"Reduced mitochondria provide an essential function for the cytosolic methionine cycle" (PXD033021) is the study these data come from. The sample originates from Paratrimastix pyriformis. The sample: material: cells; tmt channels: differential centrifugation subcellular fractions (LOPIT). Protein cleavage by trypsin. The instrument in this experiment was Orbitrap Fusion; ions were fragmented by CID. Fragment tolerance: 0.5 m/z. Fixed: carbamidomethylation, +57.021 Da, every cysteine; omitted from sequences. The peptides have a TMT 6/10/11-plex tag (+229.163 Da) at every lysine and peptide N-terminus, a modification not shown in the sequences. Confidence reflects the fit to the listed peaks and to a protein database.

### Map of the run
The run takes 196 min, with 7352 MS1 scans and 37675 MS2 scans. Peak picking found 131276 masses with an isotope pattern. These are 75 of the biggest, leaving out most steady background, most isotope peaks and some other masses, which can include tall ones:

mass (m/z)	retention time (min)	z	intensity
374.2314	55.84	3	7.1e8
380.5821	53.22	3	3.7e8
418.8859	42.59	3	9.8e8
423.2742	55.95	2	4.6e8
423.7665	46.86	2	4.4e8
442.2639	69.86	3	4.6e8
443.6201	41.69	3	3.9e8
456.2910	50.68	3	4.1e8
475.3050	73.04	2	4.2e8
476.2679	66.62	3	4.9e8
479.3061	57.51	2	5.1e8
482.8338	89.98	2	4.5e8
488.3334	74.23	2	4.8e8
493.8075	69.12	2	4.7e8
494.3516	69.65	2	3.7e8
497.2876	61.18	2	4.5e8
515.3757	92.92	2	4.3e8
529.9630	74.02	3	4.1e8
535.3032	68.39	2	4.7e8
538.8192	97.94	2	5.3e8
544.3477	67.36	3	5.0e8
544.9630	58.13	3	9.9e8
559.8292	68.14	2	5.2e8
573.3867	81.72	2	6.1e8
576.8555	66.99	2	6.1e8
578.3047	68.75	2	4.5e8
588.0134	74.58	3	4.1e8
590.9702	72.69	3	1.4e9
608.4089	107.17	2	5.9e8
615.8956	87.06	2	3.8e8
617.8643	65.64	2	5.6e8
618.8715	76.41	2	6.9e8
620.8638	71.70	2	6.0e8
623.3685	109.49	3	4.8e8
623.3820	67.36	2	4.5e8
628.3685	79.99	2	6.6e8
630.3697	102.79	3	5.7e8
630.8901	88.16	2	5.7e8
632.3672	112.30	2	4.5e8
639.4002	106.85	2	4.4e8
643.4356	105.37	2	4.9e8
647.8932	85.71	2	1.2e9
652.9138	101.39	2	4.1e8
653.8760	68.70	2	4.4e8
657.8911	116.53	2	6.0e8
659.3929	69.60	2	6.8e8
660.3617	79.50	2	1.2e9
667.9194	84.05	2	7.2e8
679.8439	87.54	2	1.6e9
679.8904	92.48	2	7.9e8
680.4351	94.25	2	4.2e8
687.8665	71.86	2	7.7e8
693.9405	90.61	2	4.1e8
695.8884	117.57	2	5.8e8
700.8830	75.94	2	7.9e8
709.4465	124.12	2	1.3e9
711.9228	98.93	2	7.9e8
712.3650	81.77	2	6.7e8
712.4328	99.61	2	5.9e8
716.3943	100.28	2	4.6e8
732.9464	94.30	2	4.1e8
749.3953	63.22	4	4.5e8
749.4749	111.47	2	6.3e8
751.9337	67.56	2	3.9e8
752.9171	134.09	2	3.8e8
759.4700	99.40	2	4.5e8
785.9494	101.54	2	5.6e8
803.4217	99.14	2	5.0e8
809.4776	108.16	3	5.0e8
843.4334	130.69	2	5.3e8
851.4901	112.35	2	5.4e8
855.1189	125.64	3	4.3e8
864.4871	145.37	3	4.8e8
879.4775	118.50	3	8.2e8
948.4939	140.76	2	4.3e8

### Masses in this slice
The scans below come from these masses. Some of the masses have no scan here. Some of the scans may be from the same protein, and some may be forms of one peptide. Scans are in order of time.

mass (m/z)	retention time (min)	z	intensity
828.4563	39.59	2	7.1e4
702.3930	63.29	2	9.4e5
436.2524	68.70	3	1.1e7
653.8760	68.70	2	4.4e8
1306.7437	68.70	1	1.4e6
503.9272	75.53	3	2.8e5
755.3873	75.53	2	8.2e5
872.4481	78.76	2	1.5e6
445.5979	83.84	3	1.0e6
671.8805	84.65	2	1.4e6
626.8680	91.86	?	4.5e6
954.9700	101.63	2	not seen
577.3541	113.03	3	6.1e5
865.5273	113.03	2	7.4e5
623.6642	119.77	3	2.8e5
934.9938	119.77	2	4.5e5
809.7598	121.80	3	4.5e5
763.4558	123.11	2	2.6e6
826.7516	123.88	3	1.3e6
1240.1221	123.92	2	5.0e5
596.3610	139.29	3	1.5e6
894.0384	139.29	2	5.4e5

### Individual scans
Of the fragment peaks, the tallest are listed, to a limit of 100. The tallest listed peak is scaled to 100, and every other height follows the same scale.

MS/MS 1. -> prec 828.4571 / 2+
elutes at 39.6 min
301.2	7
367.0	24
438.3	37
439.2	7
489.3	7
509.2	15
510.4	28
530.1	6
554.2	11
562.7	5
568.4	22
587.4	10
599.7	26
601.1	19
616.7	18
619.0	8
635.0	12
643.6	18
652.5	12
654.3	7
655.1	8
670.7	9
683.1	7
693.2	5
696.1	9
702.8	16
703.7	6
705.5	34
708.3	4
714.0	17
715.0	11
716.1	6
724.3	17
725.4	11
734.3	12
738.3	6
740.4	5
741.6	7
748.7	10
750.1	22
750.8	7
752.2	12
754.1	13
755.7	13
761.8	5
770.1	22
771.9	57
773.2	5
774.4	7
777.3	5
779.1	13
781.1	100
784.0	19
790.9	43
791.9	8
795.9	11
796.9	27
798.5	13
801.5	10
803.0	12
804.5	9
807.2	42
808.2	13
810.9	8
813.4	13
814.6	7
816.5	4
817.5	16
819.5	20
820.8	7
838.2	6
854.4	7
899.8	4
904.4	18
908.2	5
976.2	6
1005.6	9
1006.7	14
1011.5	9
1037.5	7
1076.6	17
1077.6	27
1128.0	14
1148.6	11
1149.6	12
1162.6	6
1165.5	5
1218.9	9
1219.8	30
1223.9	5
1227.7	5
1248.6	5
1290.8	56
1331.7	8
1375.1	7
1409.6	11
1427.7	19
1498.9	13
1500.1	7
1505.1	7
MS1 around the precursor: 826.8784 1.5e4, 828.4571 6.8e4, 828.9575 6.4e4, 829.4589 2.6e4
Fragment assignments: 530.1: y6; 601.1: y7; 904.4: y10; 1005.6: y11; 1076.6: y12; 367.0: b1; 438.3: b2; 509.2: b3; 752.2: b6; 635.0: b12^2; 734.3: b6-18; 1037.5: b9-18; 724.3: a6; 819.5: parent-18^2; 439.2: b2 iso1
Interpretation: HAAAATTTTAAAAAAR
Chance of being right: 0.99

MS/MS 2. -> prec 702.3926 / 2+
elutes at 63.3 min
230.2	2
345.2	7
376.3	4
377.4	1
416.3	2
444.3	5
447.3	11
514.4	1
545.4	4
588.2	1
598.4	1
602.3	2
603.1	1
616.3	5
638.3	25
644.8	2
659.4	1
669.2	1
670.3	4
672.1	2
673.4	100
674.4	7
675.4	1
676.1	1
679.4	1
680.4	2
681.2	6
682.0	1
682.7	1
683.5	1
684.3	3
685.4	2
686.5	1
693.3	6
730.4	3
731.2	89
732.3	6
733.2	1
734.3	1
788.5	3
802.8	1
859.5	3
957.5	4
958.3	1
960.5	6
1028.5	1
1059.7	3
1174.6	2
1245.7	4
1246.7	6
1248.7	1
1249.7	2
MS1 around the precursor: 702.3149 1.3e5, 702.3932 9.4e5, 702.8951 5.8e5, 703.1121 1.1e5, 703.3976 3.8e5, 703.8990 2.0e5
Fragment assignments: 376.3: y1; 447.3: y2; 673.4: y4; 788.5: y5; 859.5: y6; 960.5: y7; 1059.7: y8; 345.2: b1; 444.3: b2; 545.4: b3; 616.3: b4; 731.2: b5; 957.5: b7; 416.3: a2; 377.4: y1 iso1; 674.4: y4 iso1; 732.3: b5 iso1; 958.3: b7 iso1
Interpretation: DVTADPEAK
Chance of being right: 0.99

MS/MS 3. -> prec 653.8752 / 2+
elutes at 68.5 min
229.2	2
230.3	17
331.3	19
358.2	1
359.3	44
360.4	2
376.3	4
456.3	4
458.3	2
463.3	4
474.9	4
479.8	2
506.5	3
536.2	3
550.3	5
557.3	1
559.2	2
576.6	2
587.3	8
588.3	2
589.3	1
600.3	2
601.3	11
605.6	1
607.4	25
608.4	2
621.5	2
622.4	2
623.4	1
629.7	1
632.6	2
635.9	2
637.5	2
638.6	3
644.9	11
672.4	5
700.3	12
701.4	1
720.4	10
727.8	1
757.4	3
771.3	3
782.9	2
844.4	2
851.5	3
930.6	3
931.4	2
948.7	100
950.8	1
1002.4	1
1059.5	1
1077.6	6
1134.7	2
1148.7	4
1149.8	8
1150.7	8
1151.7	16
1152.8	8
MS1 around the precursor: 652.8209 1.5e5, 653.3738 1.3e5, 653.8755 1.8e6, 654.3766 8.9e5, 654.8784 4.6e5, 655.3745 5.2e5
Fragment assignments: 376.3: y1; 463.3: y2; 550.3: y3; 607.4: y4; 720.4: y5; 851.5: y6; 948.7: y7; 474.9: y7^2; 359.3: b1; 456.3: b2; 587.3: b3; 700.3: b4; 757.4: b5; 930.6: y7-18; 331.3: a1; 559.2: a3; 672.4: a4; 644.9: parent-18^2; 360.4: b1 iso1; 588.3: b3 iso1; 608.4: y4 iso1; 701.4: b4 iso1
Interpretation: EPMIGSSK
Chance of being right: 0.99

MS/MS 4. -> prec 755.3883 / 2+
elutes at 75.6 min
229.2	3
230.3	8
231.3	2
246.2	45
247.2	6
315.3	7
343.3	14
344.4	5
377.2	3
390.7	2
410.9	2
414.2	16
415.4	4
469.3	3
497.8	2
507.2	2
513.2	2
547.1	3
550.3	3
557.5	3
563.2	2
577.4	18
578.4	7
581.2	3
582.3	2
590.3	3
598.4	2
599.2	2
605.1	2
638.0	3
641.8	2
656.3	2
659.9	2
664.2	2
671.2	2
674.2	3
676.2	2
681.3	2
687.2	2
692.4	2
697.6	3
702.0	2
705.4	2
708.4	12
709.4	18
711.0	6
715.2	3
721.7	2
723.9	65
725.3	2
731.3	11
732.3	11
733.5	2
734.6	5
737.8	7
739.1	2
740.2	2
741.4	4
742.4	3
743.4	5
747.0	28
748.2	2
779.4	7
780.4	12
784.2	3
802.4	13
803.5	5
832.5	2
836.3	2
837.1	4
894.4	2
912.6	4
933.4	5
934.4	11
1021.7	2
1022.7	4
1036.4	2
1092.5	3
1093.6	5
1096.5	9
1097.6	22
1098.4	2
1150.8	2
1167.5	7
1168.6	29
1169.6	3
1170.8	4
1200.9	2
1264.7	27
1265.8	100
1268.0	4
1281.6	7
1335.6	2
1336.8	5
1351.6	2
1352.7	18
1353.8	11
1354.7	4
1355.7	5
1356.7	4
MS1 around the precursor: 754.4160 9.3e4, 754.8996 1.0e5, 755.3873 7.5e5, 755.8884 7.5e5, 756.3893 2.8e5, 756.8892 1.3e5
Fragment assignments: 246.2: y2; 731.3: y8; 802.4: y9; 933.4: y10; 1096.5: y11; 1167.5: y12; 343.3: b1; 414.2: b2; 577.4: b3; 708.4: b4; 779.4: b5; 1092.5: b9; 1264.7: b11; 1335.6: b12; 229.2: y2-17; 599.2: y6-18; 656.3: y7-18; 315.3: a1; 578.4: b3 iso1; 803.5: y9 iso1
Interpretation: LAYMAGGQAGDAR
Chance of being right: 0.99

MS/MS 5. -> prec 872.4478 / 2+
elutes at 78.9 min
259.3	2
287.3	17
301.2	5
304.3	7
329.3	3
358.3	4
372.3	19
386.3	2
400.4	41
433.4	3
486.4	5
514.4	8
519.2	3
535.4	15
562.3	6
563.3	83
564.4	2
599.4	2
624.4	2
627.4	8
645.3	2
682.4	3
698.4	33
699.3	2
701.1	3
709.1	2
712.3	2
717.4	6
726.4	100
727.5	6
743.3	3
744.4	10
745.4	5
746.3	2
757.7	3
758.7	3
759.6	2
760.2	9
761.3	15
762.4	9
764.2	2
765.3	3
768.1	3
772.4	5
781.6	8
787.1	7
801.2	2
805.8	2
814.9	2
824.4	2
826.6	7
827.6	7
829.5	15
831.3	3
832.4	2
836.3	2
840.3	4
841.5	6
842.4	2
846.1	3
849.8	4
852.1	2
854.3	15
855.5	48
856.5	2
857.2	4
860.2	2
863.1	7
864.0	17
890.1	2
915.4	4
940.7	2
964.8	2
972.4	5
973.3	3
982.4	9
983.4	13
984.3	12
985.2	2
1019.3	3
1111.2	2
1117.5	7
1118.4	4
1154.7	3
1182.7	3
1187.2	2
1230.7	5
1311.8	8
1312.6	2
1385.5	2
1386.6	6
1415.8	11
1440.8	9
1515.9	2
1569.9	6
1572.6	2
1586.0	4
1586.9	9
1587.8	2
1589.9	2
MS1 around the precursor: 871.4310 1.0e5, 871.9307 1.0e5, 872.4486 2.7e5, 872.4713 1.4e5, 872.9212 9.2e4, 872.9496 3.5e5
Fragment assignments: 304.3: y2; 433.4: y3; 562.3: y4; 772.4: y6; 829.5: y7; 1117.5: y9; 1230.7: y10; 1415.8: y12; 329.3: b1; 514.4: b3; 627.4: b4; 1182.7: b9; 1311.8: b10; 1440.8: b11; 1569.9: b12; 287.3: y2-17; 358.3: a2; 486.4: a3; 599.4: a4; 1118.4: y9 iso1
Interpretation: VGQLCQGPIEEER
Chance of being right: 0.99

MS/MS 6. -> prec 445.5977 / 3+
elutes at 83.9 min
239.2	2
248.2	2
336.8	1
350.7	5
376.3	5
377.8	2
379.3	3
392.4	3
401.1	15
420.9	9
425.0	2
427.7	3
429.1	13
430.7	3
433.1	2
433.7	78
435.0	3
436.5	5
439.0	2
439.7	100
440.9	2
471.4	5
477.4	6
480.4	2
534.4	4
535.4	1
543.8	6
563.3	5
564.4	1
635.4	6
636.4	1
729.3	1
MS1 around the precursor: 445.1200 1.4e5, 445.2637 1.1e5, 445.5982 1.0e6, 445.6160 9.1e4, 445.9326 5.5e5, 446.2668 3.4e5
Fragment assignments: 420.9: y3; 534.4: y4; 635.4: y5; 563.3: b3; 350.7: b4^2; 401.1: b5^2; 439.7: parent-18^3; 564.4: b3 iso1; 636.4: y5 iso1
Interpretation: LGYHTLFVR
Chance of being right: 0.50

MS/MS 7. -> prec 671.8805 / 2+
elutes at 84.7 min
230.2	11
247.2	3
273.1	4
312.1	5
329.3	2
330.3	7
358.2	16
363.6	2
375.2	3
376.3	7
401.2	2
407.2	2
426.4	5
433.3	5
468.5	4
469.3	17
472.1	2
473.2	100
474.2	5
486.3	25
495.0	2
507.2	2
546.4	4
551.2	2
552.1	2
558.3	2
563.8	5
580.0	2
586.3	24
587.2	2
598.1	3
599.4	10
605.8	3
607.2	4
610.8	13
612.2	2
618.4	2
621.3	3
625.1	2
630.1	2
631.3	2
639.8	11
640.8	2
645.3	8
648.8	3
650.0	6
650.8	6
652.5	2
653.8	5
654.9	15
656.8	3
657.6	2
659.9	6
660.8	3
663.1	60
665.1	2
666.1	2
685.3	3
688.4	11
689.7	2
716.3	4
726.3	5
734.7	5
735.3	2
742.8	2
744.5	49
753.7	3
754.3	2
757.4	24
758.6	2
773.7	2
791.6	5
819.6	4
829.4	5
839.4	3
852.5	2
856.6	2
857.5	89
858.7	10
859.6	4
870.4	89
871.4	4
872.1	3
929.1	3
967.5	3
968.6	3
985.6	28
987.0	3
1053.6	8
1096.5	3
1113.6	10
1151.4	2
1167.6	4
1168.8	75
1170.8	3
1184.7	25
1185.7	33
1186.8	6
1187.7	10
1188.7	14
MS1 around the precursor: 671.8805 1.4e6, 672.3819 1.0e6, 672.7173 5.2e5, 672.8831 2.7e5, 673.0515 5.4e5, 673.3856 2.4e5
Fragment assignments: 486.3: y4; 599.4: y5; 757.4: y7; 870.4: y8; 985.6: y9; 358.2: b1; 473.2: b2; 586.3: b3; 744.5: b5; 857.5: b6; 1053.6: b8; 1168.8: b9; 273.1: y2-17; 469.3: y4-17; 652.5: y6-18; 852.5: y8-18; 967.5: y9-18; 726.3: b5-18; 839.4: b6-18; 330.3: a1; 558.3: a3; 645.3: a4; 663.1: parent-18^2; 474.2: b2 iso1; 587.2: b3 iso1; 758.6: y7 iso1; 858.7: b6 iso1; 871.4: y8 iso1
Interpretation: QDLSALPVDR
Chance of being right: 0.99

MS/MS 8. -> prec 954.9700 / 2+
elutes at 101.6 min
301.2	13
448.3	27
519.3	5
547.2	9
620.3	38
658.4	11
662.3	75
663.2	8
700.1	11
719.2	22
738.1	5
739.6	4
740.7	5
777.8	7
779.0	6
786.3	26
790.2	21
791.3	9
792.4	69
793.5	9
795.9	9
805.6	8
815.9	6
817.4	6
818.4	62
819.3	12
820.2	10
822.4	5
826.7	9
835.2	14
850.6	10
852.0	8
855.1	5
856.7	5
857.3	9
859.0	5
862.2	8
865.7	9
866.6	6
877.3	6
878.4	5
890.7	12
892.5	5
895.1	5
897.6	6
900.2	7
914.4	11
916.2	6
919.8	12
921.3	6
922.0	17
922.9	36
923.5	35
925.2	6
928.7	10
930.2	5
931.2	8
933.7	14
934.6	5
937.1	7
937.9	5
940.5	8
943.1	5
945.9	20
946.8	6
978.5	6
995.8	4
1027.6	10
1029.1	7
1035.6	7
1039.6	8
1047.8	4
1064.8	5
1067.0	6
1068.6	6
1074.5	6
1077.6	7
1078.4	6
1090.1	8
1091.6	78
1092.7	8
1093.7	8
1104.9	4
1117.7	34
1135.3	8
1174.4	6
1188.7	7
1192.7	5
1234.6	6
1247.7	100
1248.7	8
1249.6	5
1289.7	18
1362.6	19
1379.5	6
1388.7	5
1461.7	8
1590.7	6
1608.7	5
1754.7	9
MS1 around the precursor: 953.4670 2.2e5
Fragment assignments: 620.3: y5; 792.4: y7; 1091.6: y10; 1247.7: y12; 1362.6: y13; 1461.7: y14; 1608.7: y15; 301.2: b1; 448.3: b2; 547.2: b3; 662.3: b4; 719.2: b5; 818.4: b6; 1117.7: b9; 1289.7: b11; 1388.7: b12; 1074.5: y10-17; 1590.7: y15-18; 795.9: y15-18^2; 897.6: b7-18; 519.3: a3; 945.9: parent-18^2; 663.2: b4 iso1; 793.5: y7 iso1; 819.3: b6 iso1; 1092.7: y10 iso1; 1248.7: y12 iso1
Interpretation: AFVDGVPSDGDVTNMR
Chance of being right: 0.99

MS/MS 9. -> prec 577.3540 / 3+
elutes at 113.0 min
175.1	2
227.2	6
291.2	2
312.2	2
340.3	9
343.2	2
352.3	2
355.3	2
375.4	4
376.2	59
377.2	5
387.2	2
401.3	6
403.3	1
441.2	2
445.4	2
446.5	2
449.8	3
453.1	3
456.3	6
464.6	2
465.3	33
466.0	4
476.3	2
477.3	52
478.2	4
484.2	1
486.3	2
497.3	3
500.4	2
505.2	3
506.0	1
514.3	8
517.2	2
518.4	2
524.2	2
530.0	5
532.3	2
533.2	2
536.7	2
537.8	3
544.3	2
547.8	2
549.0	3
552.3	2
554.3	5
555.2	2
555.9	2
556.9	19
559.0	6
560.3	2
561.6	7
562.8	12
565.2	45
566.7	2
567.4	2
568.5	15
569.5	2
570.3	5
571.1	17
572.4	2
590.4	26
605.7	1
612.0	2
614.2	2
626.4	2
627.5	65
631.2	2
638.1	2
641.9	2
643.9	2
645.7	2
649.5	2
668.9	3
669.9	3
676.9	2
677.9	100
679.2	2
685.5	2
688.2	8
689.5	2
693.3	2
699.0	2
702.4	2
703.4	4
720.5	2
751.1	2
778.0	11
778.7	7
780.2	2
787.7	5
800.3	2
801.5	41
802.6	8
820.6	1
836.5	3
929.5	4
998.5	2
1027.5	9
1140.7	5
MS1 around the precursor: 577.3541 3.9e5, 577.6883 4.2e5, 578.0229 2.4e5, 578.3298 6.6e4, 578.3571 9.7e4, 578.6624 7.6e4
Fragment assignments: 376.2: y1; 477.3: y2; 590.4: y3; 703.4: y4; 929.5: y6; 465.3: y6^2; 631.2: b4; 688.2: b5; 801.5: b6; 401.3: b6^2; 449.8: b7^2; 1027.5: b8; 514.3: b8^2; 1140.7: b9; 571.1: b9^2; 627.5: b10^2; 677.9: b11^2; 572.4: y3-18; 377.2: y1 iso1; 478.2: y2 iso1; 802.6: b6 iso1
Interpretation: NSVTGLPEIITK
Chance of being right: 0.99

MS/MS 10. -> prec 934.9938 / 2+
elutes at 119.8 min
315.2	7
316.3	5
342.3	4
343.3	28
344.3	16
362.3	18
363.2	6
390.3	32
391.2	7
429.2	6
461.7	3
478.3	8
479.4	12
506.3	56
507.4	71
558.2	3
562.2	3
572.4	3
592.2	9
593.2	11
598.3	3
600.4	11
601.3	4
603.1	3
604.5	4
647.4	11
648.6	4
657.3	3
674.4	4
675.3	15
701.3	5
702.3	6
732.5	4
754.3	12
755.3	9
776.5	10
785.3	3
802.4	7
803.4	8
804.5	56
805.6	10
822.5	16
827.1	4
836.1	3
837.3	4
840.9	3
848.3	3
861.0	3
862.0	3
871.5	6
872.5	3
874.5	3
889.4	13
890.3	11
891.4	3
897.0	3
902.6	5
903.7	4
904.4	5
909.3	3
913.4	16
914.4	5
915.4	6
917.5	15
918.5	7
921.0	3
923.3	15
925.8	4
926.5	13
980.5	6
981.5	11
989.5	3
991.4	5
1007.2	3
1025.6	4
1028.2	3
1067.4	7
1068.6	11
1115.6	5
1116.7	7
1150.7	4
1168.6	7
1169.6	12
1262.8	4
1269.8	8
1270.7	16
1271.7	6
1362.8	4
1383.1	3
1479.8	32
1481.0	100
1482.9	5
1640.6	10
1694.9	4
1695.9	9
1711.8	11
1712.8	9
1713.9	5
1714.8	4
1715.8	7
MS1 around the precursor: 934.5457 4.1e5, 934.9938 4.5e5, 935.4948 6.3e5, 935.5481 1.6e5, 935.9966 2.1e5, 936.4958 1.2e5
Fragment assignments: 754.3: y6; 980.5: y8; 1168.6: y10; 1269.8: y11; 1479.8: y13; 390.3: b1; 600.4: b3; 701.3: b4; 802.4: b5; 889.4: b6; 1115.6: b8; 1262.8: b9; 1694.9: b13; 871.5: b6-18; 362.3: a1; 572.4: a3; 391.2: b1 iso1; 601.3: b3 iso1
Interpretation: CPITTSPEFVSFVR
Chance of being right: 0.99

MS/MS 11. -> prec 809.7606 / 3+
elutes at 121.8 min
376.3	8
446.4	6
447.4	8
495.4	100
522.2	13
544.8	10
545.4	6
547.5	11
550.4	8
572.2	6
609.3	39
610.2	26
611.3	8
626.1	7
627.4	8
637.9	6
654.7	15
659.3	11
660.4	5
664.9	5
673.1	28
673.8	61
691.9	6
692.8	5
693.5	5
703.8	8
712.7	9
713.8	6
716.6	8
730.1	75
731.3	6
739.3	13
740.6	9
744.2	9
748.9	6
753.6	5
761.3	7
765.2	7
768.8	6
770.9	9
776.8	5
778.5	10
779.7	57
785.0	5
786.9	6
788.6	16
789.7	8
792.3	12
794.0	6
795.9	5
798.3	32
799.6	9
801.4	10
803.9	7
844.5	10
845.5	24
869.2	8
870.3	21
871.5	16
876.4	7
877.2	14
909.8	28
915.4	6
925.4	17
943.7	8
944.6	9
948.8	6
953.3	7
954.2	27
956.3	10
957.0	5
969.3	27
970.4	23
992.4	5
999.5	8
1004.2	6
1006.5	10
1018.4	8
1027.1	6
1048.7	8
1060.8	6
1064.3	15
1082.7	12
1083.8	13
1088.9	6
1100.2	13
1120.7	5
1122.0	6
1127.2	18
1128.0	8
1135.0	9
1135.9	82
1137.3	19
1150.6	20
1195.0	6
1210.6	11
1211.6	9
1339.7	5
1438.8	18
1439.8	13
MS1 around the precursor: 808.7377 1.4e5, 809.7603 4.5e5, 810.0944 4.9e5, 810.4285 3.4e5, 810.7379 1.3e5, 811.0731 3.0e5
Fragment assignments: 376.3: y3; 739.3: y6; 870.3: y7; 969.3: y8; 1210.6: y10; 1339.7: y11; 1438.8: y12; 956.3: y14^2; 1064.3: y16^2; 495.4: b5^2; 544.8: b6^2; 609.3: b7^2; 673.8: b8^2; 730.1: b9^2; 779.7: b10^2; 909.8: b12^2; 1083.8: b15^2; 1127.2: b16^2; 1211.6: y10 iso1; 1439.8: y12 iso1
Interpretation: ASEKDVEQIVMESFNSR
Chance of being right: 0.99

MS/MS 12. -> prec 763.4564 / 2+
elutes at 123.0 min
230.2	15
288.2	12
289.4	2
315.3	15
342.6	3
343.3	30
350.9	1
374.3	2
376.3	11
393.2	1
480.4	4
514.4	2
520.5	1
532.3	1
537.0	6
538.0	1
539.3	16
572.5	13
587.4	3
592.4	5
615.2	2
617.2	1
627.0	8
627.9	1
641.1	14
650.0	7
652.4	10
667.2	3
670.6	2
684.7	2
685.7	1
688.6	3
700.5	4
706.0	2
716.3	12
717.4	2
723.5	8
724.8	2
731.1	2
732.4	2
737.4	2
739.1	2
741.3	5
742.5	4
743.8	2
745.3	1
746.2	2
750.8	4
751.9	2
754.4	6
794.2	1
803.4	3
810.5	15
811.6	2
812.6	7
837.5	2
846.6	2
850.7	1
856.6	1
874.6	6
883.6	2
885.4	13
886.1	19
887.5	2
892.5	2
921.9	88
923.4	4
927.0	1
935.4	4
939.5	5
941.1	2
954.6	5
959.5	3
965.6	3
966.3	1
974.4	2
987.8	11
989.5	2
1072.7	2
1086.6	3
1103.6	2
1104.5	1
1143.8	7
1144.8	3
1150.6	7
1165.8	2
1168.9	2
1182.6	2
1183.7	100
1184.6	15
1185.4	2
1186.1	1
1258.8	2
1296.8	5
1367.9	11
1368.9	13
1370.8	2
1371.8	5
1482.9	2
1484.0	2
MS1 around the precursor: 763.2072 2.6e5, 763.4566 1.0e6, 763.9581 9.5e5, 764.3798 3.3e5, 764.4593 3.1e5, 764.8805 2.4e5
Fragment assignments: 376.3: y1; 539.3: y2; 652.4: y3; 723.5: y4; 810.5: y5; 939.5: y6; 1086.6: y7; 1183.7: y8; 592.4: y8^2; 343.3: b1; 587.4: b3; 716.3: b4; 803.4: b5; 874.6: b6; 1150.6: b8; 1165.8: y8-18; 315.3: a1; 959.5: a7; 754.4: parent-18^2; 717.4: b4 iso1; 811.6: y5 iso1; 1184.6: y8 iso1
Interpretation: LPFESALYK
Chance of being right: 0.99

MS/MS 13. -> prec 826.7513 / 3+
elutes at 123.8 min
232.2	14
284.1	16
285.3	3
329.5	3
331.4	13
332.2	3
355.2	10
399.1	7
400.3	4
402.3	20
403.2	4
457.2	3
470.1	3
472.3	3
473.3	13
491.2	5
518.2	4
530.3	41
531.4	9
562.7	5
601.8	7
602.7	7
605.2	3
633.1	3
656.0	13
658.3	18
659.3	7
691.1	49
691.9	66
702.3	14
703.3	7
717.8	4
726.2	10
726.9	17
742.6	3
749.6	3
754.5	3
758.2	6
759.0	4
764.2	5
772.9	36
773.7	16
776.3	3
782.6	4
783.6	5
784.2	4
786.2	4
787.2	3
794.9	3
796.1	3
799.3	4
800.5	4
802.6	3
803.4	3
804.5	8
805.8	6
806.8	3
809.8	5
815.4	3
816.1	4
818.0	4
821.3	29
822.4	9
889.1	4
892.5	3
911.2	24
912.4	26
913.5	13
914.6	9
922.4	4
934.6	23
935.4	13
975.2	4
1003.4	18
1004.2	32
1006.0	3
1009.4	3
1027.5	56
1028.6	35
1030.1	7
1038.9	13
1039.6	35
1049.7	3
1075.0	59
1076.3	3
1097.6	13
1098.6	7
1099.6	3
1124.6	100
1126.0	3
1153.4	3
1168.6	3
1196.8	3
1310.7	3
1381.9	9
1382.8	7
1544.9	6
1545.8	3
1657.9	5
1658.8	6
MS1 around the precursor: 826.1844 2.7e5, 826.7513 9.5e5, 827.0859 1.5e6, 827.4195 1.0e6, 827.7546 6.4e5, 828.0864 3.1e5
Fragment assignments: 232.2: y2; 331.4: y3; 402.3: y4; 473.3: y5; 530.3: y6; 658.3: y7; 934.6: y9; 1097.6: y10; 1168.6: y11; 726.2: y14^2; 889.1: y17^2; 702.3: b4; 912.4: b6; 1027.5: b7; 1124.6: b8; 1310.7: b10; 656.0: b10^2; 691.1: b11^2; 1544.9: b12; 772.9: b12^2; 1657.9: b13; 911.2: b14^2; 1003.4: b16^2; 1038.9: b17^2; 804.5: y8-17; 403.2: y4 iso1; 531.4: y6 iso1; 659.3: y7 iso1; 703.3: b4 iso1; 913.5: b6 iso1; 935.4: y9 iso1; 1028.6: b7 iso1; 1098.6: y10 iso1; 1545.8: b12 iso1; 1658.8: b13 iso1
Interpretation: VEEDPIDPADAYIYQGAAVGR
Chance of being right: 0.99

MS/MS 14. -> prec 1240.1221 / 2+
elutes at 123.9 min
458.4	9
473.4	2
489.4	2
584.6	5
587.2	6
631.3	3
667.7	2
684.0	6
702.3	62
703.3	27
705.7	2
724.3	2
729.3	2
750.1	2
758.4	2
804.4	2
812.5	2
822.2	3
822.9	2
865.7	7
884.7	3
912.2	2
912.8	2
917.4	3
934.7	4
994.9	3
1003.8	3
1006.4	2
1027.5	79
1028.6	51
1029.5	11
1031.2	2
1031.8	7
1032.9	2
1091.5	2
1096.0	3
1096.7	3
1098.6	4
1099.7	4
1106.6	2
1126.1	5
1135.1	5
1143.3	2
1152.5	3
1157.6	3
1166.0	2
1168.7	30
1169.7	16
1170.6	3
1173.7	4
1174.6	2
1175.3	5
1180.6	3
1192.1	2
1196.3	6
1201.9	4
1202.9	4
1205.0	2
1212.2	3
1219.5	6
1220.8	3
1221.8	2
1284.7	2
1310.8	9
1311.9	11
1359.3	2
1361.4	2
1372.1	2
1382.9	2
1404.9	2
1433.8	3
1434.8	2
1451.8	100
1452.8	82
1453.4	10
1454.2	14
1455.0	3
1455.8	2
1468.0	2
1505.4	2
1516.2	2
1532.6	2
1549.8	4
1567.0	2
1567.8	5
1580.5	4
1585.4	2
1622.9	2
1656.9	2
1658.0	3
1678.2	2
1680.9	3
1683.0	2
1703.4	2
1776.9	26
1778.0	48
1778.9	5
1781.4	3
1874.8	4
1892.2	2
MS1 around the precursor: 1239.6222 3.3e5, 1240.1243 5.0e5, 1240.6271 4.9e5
Fragment assignments: 473.4: y5; 934.7: y9; 1168.7: y11; 1451.8: y14; 1776.9: y17; 458.4: b2; 587.2: b3; 702.3: b4; 1027.5: b7; 1310.8: b10; 1658.0: b13; 804.4: y8-17; 1433.8: y14-18; 1549.8: y15-17; 1096.7: a8; 703.3: b4 iso1; 1028.6: b7 iso1; 1169.7: y11 iso1; 1452.8: y14 iso1
Interpretation: VEEDPIDPADAYIYQGAAVGR with an M+1 precursor
Chance of being right: 0.80
Other possibilities: VEEDPIDPADAYIYQ[+0.9840]GAAVGR [0.10]

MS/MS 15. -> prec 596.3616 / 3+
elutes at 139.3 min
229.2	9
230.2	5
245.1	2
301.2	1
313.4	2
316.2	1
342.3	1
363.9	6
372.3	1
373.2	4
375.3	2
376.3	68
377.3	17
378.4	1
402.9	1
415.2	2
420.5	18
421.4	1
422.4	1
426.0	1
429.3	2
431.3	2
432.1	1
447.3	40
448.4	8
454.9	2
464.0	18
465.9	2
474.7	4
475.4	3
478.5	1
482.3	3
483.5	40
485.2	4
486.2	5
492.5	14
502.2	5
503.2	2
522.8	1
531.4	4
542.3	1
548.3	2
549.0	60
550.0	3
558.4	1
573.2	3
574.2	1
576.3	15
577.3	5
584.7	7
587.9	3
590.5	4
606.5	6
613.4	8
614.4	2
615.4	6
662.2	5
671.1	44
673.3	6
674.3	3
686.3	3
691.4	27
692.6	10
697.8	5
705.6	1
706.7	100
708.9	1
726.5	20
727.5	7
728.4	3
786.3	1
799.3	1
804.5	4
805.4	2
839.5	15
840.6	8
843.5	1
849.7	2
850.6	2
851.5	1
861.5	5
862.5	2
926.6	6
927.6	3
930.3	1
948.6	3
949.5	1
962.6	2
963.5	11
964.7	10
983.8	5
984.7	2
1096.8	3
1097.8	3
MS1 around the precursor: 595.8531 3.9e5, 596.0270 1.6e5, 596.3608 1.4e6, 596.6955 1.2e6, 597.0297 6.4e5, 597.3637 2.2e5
Fragment assignments: 376.3: y1; 447.3: y2; 576.3: y3; 691.4: y4; 804.5: y5; 861.5: y6; 431.3: y6^2; 948.6: y7; 474.7: y7^2; 531.4: y8^2; 587.9: y9^2; 613.4: b5; 726.5: b6; 839.5: b7; 420.5: b7^2; 926.6: b8; 464.0: b8^2; 492.5: b9^2; 1096.8: b10; 549.0: b10^2; 671.1: b12^2; 706.7: b13^2; 483.5: b9-18^2; 377.3: y1 iso1; 448.4: y2 iso1; 577.3: y3 iso1; 614.4: b5 iso1; 727.5: b6 iso1; 805.4: y5 iso1; 840.6: b7 iso1; 862.5: y6 iso1; 927.6: b8 iso1; 949.5: y7 iso1
Interpretation: AAIGAILSGLDEAK
Chance of being right: 0.99

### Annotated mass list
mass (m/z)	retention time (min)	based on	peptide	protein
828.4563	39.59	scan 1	HAAAATTTTAAAAAAR	Inositol 1 (A0ABQ8UZI5)
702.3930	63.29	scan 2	DVTADPEAK	Inositol 1 (A0ABQ8UZI5)
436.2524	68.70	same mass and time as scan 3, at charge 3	EPMIGSSK	Inorganic polyphosphate/ATP-NAD kinase (A0ABQ8UPW6)
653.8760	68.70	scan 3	EPMIGSSK	Inorganic polyphosphate/ATP-NAD kinase (A0ABQ8UPW6)
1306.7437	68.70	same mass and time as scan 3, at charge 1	EPMIGSSK	Inorganic polyphosphate/ATP-NAD kinase (A0ABQ8UPW6)
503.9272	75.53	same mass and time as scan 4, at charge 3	LAYMAGGQAGDAR	Inositol 1 (A0ABQ8UZI5)
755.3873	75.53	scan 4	LAYMAGGQAGDAR	Inositol 1 (A0ABQ8UZI5)
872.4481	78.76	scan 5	VGQLCQGPIEEER	Inositol 1 (A0ABQ8UZI5)
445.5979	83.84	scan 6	LGYHTLFVR (only a guess)	Inositol 1 (A0ABQ8UZI5), if the peptide is right
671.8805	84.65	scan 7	QDLSALPVDR	Inositol 1 (A0ABQ8UZI5)
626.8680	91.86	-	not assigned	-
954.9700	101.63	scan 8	AFVDGVPSDGDVTNMR	Inorganic polyphosphate/ATP-NAD kinase (A0ABQ8UPW6)
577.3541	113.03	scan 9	NSVTGLPEIITK	Inorganic polyphosphate/ATP-NAD kinase (A0ABQ8UPW6)
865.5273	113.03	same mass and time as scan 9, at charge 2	NSVTGLPEIITK	Inorganic polyphosphate/ATP-NAD kinase (A0ABQ8UPW6)
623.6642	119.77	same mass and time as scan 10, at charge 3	CPITTSPEFVSFVR	Inositol 1 (A0ABQ8UZI5)
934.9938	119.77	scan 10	CPITTSPEFVSFVR	Inositol 1 (A0ABQ8UZI5)
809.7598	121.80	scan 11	ASEKDVEQIVMESFNSR	Inositol 1 (A0ABQ8UZI5)
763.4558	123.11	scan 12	LPFESALYK	Inositol 1 (A0ABQ8UZI5)
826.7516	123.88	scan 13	VEEDPIDPADAYIYQGAAVGR	Inositol 1 (A0ABQ8UZI5)
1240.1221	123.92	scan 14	VEEDPIDPADAYIYQGAAVGR with an M+1 precursor (uncertain)	Inositol 1 (A0ABQ8UZI5)
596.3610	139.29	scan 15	AAIGAILSGLDEAK	Inositol 1 (A0ABQ8UZI5)
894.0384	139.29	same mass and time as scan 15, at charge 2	AAIGAILSGLDEAK	Inositol 1 (A0ABQ8UZI5)

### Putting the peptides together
- Scans 1, 2, 4, 5, 7, 10, 11, 12, 13, 14 and 15: 10 peptides of Inositol 1 (PAPYR_211, A0ABQ8UZI5). These scans cover residues 135-143, 635-644, 743-779, 855-867, 1856-1869, 2391-2417, 2915-2923 and 2966-2982 of its 3476 residues. Scan 6 may belong here too.
- Scans 3, 8 and 9: 3 peptides of Inorganic polyphosphate/ATP-NAD kinase (PAPYR_2238, A0ABQ8UPW6). These scans cover residues 160-171, 380-387 and 603-618 of its 683 residues.